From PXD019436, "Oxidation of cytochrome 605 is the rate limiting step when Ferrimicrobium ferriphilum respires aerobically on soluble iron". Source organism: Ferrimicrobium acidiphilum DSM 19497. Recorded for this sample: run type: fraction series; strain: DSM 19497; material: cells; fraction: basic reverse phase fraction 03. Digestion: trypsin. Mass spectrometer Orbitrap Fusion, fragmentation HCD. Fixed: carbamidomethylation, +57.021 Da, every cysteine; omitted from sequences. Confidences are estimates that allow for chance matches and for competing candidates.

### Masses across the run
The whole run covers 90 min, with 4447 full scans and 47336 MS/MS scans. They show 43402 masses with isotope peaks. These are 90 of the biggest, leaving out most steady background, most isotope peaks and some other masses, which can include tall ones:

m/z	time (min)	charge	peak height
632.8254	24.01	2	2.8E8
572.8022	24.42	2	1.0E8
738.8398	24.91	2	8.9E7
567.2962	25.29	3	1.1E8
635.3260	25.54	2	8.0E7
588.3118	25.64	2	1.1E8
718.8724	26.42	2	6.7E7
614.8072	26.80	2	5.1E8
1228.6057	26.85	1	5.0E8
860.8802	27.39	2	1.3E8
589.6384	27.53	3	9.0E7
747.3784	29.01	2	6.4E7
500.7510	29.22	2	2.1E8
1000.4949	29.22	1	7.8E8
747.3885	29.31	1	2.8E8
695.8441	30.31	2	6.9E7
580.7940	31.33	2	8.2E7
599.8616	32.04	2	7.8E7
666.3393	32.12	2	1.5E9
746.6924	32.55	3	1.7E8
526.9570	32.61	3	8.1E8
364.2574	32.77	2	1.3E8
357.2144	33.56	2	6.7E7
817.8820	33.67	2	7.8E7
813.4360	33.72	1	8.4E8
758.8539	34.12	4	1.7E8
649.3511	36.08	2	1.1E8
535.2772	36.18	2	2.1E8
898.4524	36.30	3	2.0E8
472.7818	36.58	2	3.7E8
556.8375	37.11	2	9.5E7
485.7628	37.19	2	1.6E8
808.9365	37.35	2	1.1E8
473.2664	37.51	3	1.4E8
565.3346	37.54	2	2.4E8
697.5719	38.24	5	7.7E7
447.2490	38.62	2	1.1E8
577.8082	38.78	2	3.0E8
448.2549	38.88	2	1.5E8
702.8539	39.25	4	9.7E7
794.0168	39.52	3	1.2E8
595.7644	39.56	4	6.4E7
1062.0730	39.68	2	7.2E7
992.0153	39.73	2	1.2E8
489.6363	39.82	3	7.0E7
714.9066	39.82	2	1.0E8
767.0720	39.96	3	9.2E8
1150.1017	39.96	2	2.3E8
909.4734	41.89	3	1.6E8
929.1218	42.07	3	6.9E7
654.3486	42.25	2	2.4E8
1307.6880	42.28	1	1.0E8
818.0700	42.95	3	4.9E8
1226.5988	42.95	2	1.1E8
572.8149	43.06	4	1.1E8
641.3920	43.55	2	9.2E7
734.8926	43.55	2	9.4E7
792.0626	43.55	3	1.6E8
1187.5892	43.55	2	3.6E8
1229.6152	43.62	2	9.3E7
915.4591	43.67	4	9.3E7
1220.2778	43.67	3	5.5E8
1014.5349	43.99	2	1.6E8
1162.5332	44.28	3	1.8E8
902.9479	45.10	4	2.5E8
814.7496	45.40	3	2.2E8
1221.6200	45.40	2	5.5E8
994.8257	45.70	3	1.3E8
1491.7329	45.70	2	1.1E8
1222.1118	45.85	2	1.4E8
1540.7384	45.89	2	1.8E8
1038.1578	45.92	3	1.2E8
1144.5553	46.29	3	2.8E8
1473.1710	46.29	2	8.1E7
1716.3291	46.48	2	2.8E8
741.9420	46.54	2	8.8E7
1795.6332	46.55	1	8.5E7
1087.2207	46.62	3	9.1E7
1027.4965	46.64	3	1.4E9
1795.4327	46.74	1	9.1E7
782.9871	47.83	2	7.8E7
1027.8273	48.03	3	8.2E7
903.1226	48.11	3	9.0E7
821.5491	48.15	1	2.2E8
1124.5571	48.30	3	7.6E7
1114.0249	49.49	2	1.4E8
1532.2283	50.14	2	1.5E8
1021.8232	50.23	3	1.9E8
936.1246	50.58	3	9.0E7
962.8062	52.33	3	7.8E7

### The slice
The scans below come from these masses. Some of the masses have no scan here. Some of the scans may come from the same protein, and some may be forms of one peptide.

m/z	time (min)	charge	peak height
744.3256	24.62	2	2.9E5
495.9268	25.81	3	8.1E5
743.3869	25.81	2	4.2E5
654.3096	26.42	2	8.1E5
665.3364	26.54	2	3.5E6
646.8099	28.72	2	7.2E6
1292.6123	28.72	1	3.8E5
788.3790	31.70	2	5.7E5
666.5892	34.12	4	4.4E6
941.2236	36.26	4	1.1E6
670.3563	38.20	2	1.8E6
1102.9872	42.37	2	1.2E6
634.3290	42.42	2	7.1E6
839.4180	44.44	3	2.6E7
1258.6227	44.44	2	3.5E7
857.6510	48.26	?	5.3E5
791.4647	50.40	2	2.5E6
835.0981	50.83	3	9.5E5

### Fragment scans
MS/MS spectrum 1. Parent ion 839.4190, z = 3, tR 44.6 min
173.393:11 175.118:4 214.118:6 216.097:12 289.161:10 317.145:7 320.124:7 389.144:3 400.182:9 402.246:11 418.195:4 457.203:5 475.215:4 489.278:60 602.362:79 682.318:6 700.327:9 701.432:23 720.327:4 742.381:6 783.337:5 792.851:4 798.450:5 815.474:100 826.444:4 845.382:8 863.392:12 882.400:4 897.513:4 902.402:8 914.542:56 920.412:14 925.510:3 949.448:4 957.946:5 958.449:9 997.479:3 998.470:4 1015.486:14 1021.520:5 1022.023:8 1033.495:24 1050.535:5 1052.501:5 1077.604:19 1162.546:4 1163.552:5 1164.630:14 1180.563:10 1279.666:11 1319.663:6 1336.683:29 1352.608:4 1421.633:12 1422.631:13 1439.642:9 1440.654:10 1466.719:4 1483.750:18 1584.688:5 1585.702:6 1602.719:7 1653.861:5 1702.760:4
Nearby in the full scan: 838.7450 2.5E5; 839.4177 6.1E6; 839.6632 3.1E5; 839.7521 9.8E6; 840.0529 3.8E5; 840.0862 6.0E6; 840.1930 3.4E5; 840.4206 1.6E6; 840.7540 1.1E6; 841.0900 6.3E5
Leading candidate: SQTTGPQYGIFGDSYVNVLSLNR (99%)
Ion assignments: 175.118 (y1), 289.161 (y2), 402.246 (y3), 489.278 (y4), 602.362 (y5), 701.432 (y6), 815.474 (y7), 914.542 (y8), 1077.604 (y9), 1164.630 (y10), 1279.666 (y11), 1336.683 (y12), 1483.750 (y13), 742.381 (y13(2+)), 1653.861 (y15), 1021.520 (y18(2+)), 216.097 (b2), 317.145 (b3), 418.195 (b4), 475.215 (b5), 700.327 (b7), 863.392 (b8), 920.412 (b9), 1033.495 (b10), 1180.563 (b11), 1352.608 (b13), 1439.642 (b14), 1602.719 (b15), 798.450 (y7-NH3), 897.513 (y8-NH3), 1319.663 (y12-NH3), 1466.719 (y13-NH3), 400.182 (b4-H2O), 457.203 (b5-H2O), 682.318 (b7-H2O), 845.382 (b8-H2O), 902.402 (b9-H2O), 1015.486 (b10-H2O), 1162.546 (b11-H2O), 1421.633 (b14-H2O), 1584.688 (b15-H2O), 214.118 (VN internal), 320.124 (FGD internal), 1022.023 (y18(2+) isotope), 1163.552 (b11-H2O isotope), 1422.631 (b14-H2O isotope), 1440.654 (b14 isotope), 1585.702 (b15-H2O isotope)

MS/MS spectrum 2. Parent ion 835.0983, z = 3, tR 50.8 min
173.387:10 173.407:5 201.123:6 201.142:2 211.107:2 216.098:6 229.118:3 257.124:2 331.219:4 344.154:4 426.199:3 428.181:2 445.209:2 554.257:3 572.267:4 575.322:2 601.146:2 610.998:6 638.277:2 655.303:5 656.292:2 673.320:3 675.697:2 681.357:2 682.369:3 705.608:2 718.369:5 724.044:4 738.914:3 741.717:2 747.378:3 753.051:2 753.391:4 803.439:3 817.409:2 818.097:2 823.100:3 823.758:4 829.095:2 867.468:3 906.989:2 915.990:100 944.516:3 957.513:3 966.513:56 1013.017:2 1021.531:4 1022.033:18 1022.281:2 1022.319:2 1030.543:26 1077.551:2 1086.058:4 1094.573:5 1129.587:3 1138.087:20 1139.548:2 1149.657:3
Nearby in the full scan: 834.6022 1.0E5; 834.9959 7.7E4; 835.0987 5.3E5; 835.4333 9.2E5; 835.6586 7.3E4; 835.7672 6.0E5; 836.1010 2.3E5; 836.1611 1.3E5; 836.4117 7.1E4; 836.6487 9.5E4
Leading candidate: EVSQQTPQEIVDLIASTFADRR (99%)
Ion assignments: 331.219 (y2), 575.322 (y10(2+)), 682.369 (y12(2+)), 738.914 (y13(2+)), 803.439 (y14(2+)), 867.468 (y15(2+)), 915.990 (y16(2+)), 966.513 (y17(2+)), 1030.543 (y18(2+)), 1094.573 (y19(2+)), 1138.087 (y20(2+)), 229.118 (b2), 572.267 (b5), 673.320 (b6), 906.989 (y16-H2O(2+)), 957.513 (y17-H2O(2+)), 1021.531 (y18-H2O(2+)), 1022.033 (y18-NH3(2+)), 1086.058 (y19-NH3(2+)), 1129.587 (y20-NH3(2+)), 211.107 (b2-H2O), 426.199 (b4-H2O), 554.257 (b5-H2O), 655.303 (b6-H2O), 656.292 (b6-NH3), 201.123 (a2), 829.095 (precursor-H2O(3+)), 216.098 (SQ internal), 257.124 (QQ internal)

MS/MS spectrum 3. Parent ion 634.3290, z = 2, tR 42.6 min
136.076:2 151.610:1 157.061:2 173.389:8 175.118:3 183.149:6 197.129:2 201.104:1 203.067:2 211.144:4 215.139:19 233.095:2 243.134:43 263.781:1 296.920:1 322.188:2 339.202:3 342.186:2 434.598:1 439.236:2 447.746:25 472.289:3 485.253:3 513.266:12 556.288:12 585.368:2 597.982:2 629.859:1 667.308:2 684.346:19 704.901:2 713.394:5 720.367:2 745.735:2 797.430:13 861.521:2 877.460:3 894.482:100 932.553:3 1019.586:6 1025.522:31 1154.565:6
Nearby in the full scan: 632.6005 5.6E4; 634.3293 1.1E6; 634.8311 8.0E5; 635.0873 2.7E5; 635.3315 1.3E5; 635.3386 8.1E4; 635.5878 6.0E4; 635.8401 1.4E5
Leading candidate: LEMPLQAYFR (99%)
Ion assignments: 175.118 (y1), 322.188 (y2), 485.253 (y3), 556.288 (y4), 684.346 (y5), 797.430 (y6), 894.482 (y7), 447.746 (y7(2+)), 1025.522 (y8), 513.266 (y8(2+)), 1154.565 (y9), 243.134 (b2), 877.460 (y7-NH3), 439.236 (y7-NH3(2+)), 215.139 (a2), 183.149 (PL-CO internal), 211.144 (PL internal), 339.202 (PLQ internal), 342.186 (MPL internal), 720.367 (PLQAYF internal), 136.076 (Imm-Y)
Likely co-fragmented peptide: SDVTMVLHLDPATHSAYLLSLPR (4+), giving 203.067 (b2), 472.289 (y4), 585.368 (y5), 861.521 (y7), 932.553 (y8), 1019.586 (y9)

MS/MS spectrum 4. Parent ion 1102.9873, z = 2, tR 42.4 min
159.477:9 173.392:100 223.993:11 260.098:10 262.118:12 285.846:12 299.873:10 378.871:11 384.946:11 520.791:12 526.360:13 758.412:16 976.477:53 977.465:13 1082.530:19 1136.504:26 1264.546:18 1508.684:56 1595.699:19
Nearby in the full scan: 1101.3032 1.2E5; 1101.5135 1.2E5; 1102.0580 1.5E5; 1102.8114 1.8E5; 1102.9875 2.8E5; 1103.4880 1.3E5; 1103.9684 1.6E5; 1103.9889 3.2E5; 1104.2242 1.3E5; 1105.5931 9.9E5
Leading candidate: NFSFNSPFGACPVCSGLGMR (90%)
Ion assignments: 976.477 (y9), 1136.504 (y10), 1264.546 (y12), 1508.684 (y14), 1595.699 (y15), 262.118 (b2)

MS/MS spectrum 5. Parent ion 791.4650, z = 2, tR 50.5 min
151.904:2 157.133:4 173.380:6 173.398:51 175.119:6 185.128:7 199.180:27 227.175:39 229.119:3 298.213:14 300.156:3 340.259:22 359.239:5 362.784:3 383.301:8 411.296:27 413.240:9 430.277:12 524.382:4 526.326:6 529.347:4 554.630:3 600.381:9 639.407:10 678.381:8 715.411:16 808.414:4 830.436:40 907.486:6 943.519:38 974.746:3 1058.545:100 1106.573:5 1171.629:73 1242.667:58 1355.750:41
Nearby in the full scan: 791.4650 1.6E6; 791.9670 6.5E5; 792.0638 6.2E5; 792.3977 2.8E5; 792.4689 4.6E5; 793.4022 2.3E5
Leading candidate: LILALDLDDAVAALR (99%)
Ion assignments: 175.119 (y1), 359.239 (y3), 430.277 (y4), 529.347 (y5), 600.381 (y6), 715.411 (y7), 830.436 (y8), 943.519 (y9), 1058.545 (y10), 1171.629 (y11), 1242.667 (y12), 1355.750 (y13), 678.381 (y13(2+)), 227.175 (b2), 340.259 (b3), 411.296 (b4), 524.382 (b5), 639.407 (b6), 199.180 (a2), 383.301 (a4), 157.133 (LA-CO internal), 185.128 (LA internal), 229.119 (LD internal), 298.213 (ILA internal), 300.156 (ALD internal), 413.240 (LALD internal)

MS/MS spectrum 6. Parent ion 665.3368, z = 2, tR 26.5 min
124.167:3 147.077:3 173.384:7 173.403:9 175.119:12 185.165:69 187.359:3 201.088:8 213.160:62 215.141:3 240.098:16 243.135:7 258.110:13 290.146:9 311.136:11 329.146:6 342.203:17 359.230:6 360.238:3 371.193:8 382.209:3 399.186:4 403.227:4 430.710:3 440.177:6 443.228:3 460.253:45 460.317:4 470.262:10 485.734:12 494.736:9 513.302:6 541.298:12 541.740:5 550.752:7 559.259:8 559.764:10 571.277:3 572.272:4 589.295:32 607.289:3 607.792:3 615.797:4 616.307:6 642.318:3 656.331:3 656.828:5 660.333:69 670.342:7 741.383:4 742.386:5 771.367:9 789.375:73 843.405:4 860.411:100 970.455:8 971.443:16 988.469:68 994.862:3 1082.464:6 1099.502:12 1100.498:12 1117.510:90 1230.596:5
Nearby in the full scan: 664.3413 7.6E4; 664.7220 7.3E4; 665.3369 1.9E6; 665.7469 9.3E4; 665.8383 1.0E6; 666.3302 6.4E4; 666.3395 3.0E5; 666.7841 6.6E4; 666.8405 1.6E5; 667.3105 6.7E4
Leading candidate: VLEQAEAEGLDR (99%)
Ion assignments: 175.119 (y1), 290.146 (y2), 403.227 (y3), 460.253 (y4), 589.295 (y5), 660.333 (y6), 789.375 (y7), 860.411 (y8), 430.710 (y8(2+)), 988.469 (y9), 494.736 (y9(2+)), 1117.510 (y10), 559.259 (y10(2+)), 1230.596 (y11), 615.797 (y11(2+)), 213.160 (b2), 342.203 (b3), 470.262 (b4), 541.298 (b5), 670.342 (b6), 741.383 (b7), 443.228 (y4-NH3), 572.272 (y5-NH3), 642.318 (y6-H2O), 771.367 (y7-H2O), 970.455 (y9-H2O), 971.443 (y9-NH3), 485.734 (y9-H2O(2+)), 1099.502 (y10-H2O), 550.752 (y10-NH3(2+)), 607.289 (y11-NH3(2+)), 185.165 (a2), 513.302 (a5), 656.331 (precursor-H2O(2+)), 656.828 (precursor-NH3(2+)), 201.088 (AE internal), 215.141 (LE-CO internal), 240.098 (EQ-H2O internal), 243.135 (LE internal), 258.110 (EQ internal), 311.136 (EQA-H2O internal), 329.146 (EQA internal), 371.193 (LEQ internal), 559.764 (y10(2+) isotope), 607.792 (y11-NH3(2+) isotope), 1100.498 (y10-H2O isotope)

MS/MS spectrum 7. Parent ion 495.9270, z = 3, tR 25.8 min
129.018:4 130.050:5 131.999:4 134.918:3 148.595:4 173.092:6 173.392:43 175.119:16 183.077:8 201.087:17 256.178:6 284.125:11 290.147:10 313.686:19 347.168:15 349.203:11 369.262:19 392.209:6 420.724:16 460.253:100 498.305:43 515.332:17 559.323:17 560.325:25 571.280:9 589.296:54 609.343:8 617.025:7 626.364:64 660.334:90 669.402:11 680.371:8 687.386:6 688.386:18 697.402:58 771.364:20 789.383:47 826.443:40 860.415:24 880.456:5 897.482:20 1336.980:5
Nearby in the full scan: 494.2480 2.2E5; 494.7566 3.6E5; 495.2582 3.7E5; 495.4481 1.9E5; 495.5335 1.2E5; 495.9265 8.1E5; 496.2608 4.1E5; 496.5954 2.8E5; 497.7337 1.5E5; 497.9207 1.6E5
Against scan 6, the neutral mass is about 156.10 Da heavier. The peaks in common include scan 6's y1, y2, y4, y5, y6, y7 and y8. Shifted by that mass: scan 6's b2 to 369.262 (b3 here), b3 to 498.305 (b4 here), b4 to 626.364 (b5 here), b5 to 697.402 (b6 here), b6 to 826.443 (b7 here).
Leading candidate: RVLEQAEAEGLDR (99%)
Ion assignments: 175.119 (y1), 290.147 (y2), 460.253 (y4), 589.296 (y5), 660.334 (y6), 789.383 (y7), 860.415 (y8), 256.178 (b2), 369.262 (b3), 498.305 (b4), 626.364 (b5), 313.686 (b5(2+)), 697.402 (b6), 349.203 (b6(2+)), 826.443 (b7), 897.482 (b8), 571.280 (y5-H2O), 771.364 (y7-H2O), 609.343 (b5-NH3), 680.371 (b6-NH3), 880.456 (b8-NH3), 669.402 (a6), 173.092 (AE-CO internal), 183.077 (AE-H2O internal), 201.087 (AE internal)

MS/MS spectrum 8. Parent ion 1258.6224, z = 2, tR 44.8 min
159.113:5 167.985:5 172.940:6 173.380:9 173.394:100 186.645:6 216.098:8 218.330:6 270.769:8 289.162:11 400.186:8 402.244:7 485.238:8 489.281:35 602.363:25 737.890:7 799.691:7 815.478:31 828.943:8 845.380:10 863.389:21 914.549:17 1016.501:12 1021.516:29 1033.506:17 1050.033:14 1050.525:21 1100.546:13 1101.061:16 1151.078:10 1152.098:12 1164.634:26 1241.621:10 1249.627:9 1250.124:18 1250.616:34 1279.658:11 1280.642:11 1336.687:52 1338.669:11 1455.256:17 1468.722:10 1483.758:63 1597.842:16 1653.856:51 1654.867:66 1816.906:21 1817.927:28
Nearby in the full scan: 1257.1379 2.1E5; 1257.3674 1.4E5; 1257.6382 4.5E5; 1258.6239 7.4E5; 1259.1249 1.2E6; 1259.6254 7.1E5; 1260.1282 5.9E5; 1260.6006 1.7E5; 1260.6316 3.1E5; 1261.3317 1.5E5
Same neutral mass as scan 1, at another charge and at about the same time. The peaks in common include that scan's y7, y8, y10, y11, y12, y13, y15 and y18(2+).
Leading candidate: SQTTGPQYGIFGDSYVNVLSLNR (99%)
Ion assignments: 289.162 (y2), 402.244 (y3), 489.281 (y4), 602.363 (y5), 815.478 (y7), 914.549 (y8), 1164.634 (y10), 1279.658 (y11), 1336.687 (y12), 1483.758 (y13), 1653.856 (y15), 1816.906 (y16), 1021.516 (y18(2+)), 1050.033 (y19(2+)), 1100.546 (y20(2+)), 1151.078 (y21(2+)), 216.098 (b2), 863.389 (b8), 1033.506 (b10), 400.186 (b4-H2O), 845.380 (b8-H2O), 1249.627 (precursor-H2O(2+)), 1250.124 (precursor-NH3(2+)), 1250.616 (precursor-NH3(2+) isotope), 1654.867 (y15 isotope)

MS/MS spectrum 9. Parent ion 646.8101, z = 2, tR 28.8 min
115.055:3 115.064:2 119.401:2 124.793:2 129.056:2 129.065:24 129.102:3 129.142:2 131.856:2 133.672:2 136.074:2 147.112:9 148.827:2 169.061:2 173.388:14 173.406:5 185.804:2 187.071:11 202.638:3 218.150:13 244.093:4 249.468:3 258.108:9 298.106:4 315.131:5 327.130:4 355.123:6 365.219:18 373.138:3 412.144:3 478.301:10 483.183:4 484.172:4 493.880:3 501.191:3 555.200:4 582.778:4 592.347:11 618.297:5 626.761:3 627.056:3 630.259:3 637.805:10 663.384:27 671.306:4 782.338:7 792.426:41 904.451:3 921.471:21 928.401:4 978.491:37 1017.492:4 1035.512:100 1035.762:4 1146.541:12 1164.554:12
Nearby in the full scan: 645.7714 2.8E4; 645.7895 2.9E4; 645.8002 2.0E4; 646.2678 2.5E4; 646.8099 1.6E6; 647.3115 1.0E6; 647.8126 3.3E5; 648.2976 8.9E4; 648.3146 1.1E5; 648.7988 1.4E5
Leading candidate: GAEGGEEANLFAK (99%)
Ion assignments: 147.112 (y1), 218.150 (y2), 365.219 (y3), 478.301 (y4), 592.347 (y5), 663.384 (y6), 792.426 (y7), 921.471 (y8), 978.491 (y9), 1035.512 (y10), 1164.554 (y11), 582.778 (y11(2+)), 618.297 (y12(2+)), 129.065 (b2), 258.108 (b3), 315.131 (b4), 501.191 (b6), 928.401 (b10), 129.102 (y1-H2O), 904.451 (y8-NH3), 1017.492 (y10-H2O), 1146.541 (y11-H2O), 483.183 (b6-H2O), 637.805 (precursor-H2O(2+)), 169.061 (EG-H2O internal), 187.071 (EG internal), 244.093 (EGG internal), 373.138 (EGGE internal)

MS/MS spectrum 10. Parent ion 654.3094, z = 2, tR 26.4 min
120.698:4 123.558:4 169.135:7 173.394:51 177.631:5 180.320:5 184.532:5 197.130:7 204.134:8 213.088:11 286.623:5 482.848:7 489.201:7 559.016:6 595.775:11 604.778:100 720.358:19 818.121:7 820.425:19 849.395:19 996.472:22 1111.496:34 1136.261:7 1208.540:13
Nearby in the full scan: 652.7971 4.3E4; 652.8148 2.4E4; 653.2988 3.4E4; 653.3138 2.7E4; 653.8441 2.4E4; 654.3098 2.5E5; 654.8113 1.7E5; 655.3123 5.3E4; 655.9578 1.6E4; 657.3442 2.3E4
Leading candidate: VPDFEADTTQGK (99%)
Ion assignments: 204.134 (y2), 720.358 (y7), 849.395 (y8), 996.472 (y9), 1111.496 (y10), 1208.540 (y11), 604.778 (y11(2+)), 197.130 (b2), 595.775 (y11-H2O(2+)), 169.135 (a2), 213.088 (PD internal), 489.201 (PDFE internal)

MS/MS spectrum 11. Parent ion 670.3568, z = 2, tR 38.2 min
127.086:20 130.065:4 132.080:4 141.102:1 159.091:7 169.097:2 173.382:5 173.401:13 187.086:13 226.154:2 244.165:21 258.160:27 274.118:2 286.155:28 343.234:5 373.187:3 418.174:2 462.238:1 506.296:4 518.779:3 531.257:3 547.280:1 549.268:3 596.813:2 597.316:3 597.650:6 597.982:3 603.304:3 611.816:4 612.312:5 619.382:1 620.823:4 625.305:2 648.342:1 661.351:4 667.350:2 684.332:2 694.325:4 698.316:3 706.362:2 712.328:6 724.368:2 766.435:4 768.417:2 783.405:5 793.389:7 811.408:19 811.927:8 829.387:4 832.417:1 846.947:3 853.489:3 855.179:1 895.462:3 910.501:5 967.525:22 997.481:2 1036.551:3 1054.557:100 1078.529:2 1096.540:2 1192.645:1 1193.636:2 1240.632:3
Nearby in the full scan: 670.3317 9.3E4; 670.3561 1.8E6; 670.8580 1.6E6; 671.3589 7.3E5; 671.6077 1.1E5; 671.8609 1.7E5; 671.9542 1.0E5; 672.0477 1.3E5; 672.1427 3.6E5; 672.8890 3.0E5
Leading candidate: VWSGGSFIYVPK (99%)
Ion assignments: 244.165 (y2), 343.234 (y3), 506.296 (y4), 619.382 (y5), 853.489 (y7), 910.501 (y8), 967.525 (y9), 1054.557 (y10), 1240.632 (y11), 620.823 (y11(2+)), 286.155 (b2), 373.187 (b3), 997.481 (b9), 1096.540 (b10), 226.154 (y2-H2O), 1036.551 (y10-H2O), 518.779 (y10-H2O(2+)), 611.816 (y11-H2O(2+)), 612.312 (y11-NH3(2+)), 1078.529 (b10-H2O), 258.160 (a2), 661.351 (precursor-H2O(2+)), 274.118 (WS internal), 159.091 (Imm-W)

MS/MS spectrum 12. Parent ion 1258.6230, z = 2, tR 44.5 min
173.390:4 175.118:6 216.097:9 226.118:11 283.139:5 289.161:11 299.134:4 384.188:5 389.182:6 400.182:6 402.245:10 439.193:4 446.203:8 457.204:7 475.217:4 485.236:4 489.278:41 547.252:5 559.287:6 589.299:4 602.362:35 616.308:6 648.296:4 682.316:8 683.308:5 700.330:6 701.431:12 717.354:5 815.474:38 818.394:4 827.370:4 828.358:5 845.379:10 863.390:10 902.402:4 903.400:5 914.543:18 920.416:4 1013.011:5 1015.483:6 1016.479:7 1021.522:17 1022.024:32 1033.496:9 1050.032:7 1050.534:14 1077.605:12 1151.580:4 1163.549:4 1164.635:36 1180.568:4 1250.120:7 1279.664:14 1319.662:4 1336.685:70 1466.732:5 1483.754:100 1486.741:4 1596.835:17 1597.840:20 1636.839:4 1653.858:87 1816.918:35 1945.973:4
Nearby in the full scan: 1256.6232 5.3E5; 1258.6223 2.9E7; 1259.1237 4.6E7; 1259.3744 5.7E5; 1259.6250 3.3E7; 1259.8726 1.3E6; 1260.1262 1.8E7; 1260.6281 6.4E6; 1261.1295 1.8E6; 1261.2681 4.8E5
Same precursor as scan 8 and at about the same time. The peaks in common include that scan's y10, y11, y12, y13, y15, y16, y18(2+) and y19(2+).
Leading candidate: SQTTGPQYGIFGDSYVNVLSLNR (99%)
Ion assignments: 175.118 (y1), 289.161 (y2), 402.245 (y3), 489.278 (y4), 602.362 (y5), 701.431 (y6), 815.474 (y7), 914.543 (y8), 1077.605 (y9), 1164.635 (y10), 1279.664 (y11), 1336.685 (y12), 1483.754 (y13), 1596.835 (y14), 1653.858 (y15), 1816.918 (y16), 1021.522 (y18(2+)), 1050.032 (y19(2+)), 216.097 (b2), 475.217 (b5), 700.330 (b7), 863.390 (b8), 920.416 (b9), 1033.496 (b10), 1180.568 (b11), 1319.662 (y12-NH3), 1466.732 (y13-NH3), 1636.839 (y15-NH3), 1013.011 (y18-NH3(2+)), 299.134 (b3-H2O), 400.182 (b4-H2O), 457.204 (b5-H2O), 682.316 (b7-H2O), 845.379 (b8-H2O), 902.402 (b9-H2O), 1015.483 (b10-H2O), 1250.120 (precursor-NH3(2+)), 226.118 (PQ internal), 283.139 (GPQ internal), 384.188 (TGPQ internal), 389.182 (PQY internal), 446.203 (GPQY internal), 559.287 (PQYGI internal), 903.400 (b9-H2O isotope), 1016.479 (b10-H2O isotope), 1022.024 (y18(2+) isotope), 1050.534 (y19(2+) isotope), 1597.840 (y14 isotope)

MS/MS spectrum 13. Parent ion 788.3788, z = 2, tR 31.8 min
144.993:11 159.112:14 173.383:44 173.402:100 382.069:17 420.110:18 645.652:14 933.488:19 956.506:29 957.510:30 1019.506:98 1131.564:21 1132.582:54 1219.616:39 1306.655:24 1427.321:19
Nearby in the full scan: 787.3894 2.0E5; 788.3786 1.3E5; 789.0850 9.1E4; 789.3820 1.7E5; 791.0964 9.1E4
Leading candidate: DGPSSLSLDEEVATR (90%)
Ion assignments: 1019.506 (y9), 1132.582 (y10), 1219.616 (y11), 1306.655 (y12)

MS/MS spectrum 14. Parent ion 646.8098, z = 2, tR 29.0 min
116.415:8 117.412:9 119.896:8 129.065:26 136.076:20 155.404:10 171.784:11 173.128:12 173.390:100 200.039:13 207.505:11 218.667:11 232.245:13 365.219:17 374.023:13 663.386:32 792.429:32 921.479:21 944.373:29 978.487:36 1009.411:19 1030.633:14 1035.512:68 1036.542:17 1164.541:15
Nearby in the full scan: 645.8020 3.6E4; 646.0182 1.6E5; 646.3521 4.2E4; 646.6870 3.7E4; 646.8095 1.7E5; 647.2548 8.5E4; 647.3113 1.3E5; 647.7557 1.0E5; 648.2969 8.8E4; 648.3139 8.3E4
Same precursor as scan 9 and at about the same time. Recurring here: that scan's b2, y3, y6, y7, y8, y9, y10 and y11.
Leading candidate: GAEGGEEANLFAK (99%)
Ion assignments: 365.219 (y3), 663.386 (y6), 792.429 (y7), 921.479 (y8), 978.487 (y9), 1035.512 (y10), 1164.541 (y11), 129.065 (b2)

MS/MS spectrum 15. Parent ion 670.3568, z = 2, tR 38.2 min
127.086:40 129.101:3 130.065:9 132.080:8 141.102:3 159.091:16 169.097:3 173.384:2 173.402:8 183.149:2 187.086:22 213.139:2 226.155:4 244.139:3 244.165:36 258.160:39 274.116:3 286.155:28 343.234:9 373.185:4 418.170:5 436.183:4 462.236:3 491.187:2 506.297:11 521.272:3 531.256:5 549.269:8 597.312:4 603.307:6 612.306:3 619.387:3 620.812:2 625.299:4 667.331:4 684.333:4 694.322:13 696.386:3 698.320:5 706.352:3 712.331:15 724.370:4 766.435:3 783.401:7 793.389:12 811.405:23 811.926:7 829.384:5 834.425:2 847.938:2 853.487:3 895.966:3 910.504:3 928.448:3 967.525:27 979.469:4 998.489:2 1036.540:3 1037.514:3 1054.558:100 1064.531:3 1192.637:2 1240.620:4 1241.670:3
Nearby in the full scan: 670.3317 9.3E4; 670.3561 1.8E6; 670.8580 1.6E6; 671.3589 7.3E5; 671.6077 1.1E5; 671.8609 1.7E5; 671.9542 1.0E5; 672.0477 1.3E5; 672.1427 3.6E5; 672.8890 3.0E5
Same precursor as scan 11 and at about the same time. Shared peaks include that scan's y4, y5, y7, y8, y9, y10, y11 and y11(2+).
Leading candidate: VWSGGSFIYVPK (99%)
Ion assignments: 244.165 (y2), 343.234 (y3), 506.297 (y4), 619.387 (y5), 766.435 (y6), 853.487 (y7), 910.504 (y8), 967.525 (y9), 1054.558 (y10), 1240.620 (y11), 620.812 (y11(2+)), 286.155 (b2), 373.185 (b3), 834.425 (b8), 129.101 (y1-H2O), 226.155 (y2-H2O), 1036.540 (y10-H2O), 1037.514 (y10-NH3), 612.306 (y11-NH3(2+)), 979.469 (b9-H2O), 258.160 (a2), 274.116 (WS internal), 159.091 (Imm-W)

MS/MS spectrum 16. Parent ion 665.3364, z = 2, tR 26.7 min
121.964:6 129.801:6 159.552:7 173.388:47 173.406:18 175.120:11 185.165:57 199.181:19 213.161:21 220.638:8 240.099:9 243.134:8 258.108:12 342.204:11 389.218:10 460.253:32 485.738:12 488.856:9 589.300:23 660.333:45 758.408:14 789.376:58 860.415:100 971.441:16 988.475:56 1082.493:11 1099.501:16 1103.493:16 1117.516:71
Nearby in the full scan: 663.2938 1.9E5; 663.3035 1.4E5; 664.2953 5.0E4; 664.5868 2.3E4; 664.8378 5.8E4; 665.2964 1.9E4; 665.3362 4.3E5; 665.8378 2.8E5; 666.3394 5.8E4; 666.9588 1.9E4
The same precursor as scan 6 and at about the same time. The peaks in common include that scan's y1, y4, y5, y6, y7, y8, y9 and y10.
Leading candidate: VLEQAEAEGLDR (99%)
Ion assignments: 175.120 (y1), 460.253 (y4), 589.300 (y5), 660.333 (y6), 789.376 (y7), 860.415 (y8), 988.475 (y9), 1117.516 (y10), 213.161 (b2), 342.204 (b3), 971.441 (y9-NH3), 485.738 (y9-H2O(2+)), 1099.501 (y10-H2O), 185.165 (a2), 240.099 (EQ-H2O internal), 243.134 (LE internal), 258.108 (EQ internal)

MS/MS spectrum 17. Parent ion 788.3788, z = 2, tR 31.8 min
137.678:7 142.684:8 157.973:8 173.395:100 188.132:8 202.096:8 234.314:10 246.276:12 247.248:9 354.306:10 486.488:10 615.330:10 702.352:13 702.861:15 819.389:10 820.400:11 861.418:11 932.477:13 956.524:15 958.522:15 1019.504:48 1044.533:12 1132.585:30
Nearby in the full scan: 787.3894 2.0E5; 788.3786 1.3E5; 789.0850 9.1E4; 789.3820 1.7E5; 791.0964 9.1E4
Leading candidate: DGPSSLSLDEEVATR (90%)
Ion assignments: 819.389 (y7), 932.477 (y8), 1019.504 (y9), 1132.585 (y10), 702.352 (y13(2+))

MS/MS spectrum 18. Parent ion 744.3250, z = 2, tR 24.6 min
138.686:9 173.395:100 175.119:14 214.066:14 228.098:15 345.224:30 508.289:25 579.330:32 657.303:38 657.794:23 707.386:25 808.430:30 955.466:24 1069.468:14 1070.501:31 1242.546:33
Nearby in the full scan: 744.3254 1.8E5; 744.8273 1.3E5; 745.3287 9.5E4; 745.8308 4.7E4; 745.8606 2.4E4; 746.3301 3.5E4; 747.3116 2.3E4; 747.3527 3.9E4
Leading candidate: SSAGDDM(ox)TQAYGLR (99%)
Ion assignments: 175.119 (y1), 345.224 (y3), 508.289 (y4), 579.330 (y5), 707.386 (y6), 808.430 (y7), 955.466 (y8), 1070.501 (y9), 1242.546 (y11), 657.303 (y12(2+)), 228.098 (b3-H2O)

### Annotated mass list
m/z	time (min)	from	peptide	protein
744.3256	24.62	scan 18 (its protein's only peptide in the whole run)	SSAGDDM(ox)TQAYGLR	Double zinc ribbon (A0A0D8FQG7) (rests on one peptide)
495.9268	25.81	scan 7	RVLEQAEAEGLDR	leuC
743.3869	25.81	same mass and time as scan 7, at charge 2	RVLEQAEAEGLDR	leuC
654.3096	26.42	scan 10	VPDFEADTTQGK	Alkyl hydroperoxide reductase subunit C (A0A0D8FU90)
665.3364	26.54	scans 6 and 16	VLEQAEAEGLDR	leuC
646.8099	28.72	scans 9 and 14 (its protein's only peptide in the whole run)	GAEGGEEANLFAK	prfA (rests on one peptide)
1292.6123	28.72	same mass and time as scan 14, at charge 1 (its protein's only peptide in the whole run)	GAEGGEEANLFAK	prfA (rests on one peptide)
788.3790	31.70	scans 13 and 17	DGPSSLSLDEEVATR	tkt1
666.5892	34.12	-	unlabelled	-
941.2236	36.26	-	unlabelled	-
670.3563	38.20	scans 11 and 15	VWSGGSFIYVPK	sufB
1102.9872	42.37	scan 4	NFSFNSPFGACPVCSGLGMR	uvrA
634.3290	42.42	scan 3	LEMPLQAYFR	sufB
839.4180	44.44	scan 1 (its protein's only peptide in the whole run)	SQTTGPQYGIFGDSYVNVLSLNR	kdpC2 (rests on one peptide)
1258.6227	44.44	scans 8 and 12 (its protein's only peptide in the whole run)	SQTTGPQYGIFGDSYVNVLSLNR	kdpC2 (rests on one peptide)
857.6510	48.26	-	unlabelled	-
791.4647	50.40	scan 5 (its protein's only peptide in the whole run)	LILALDLDDAVAALR	pyrF (rests on one peptide)
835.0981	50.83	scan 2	EVSQQTPQEIVDLIASTFADRR	uvrA

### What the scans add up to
- Scans 2 and 4: 2 peptides of UvrABC system protein A (uvrA, A0A0D8FX64). These scans cover residues 127-148 and 272-291 of its 946 residues.
- Scans 3, 11 and 15: 2 peptides of FeS cluster assembly protein SufB (sufB, A0A0D8FY05). These scans cover residues 180-191 and 195-204 of its 466 residues.
- Scans 6, 7 and 16: 2 peptides of 3-isopropylmalate dehydratase large subunit (leuC, A0A0D8FWY7). These scans cover residues 384-396 of its 469 residues.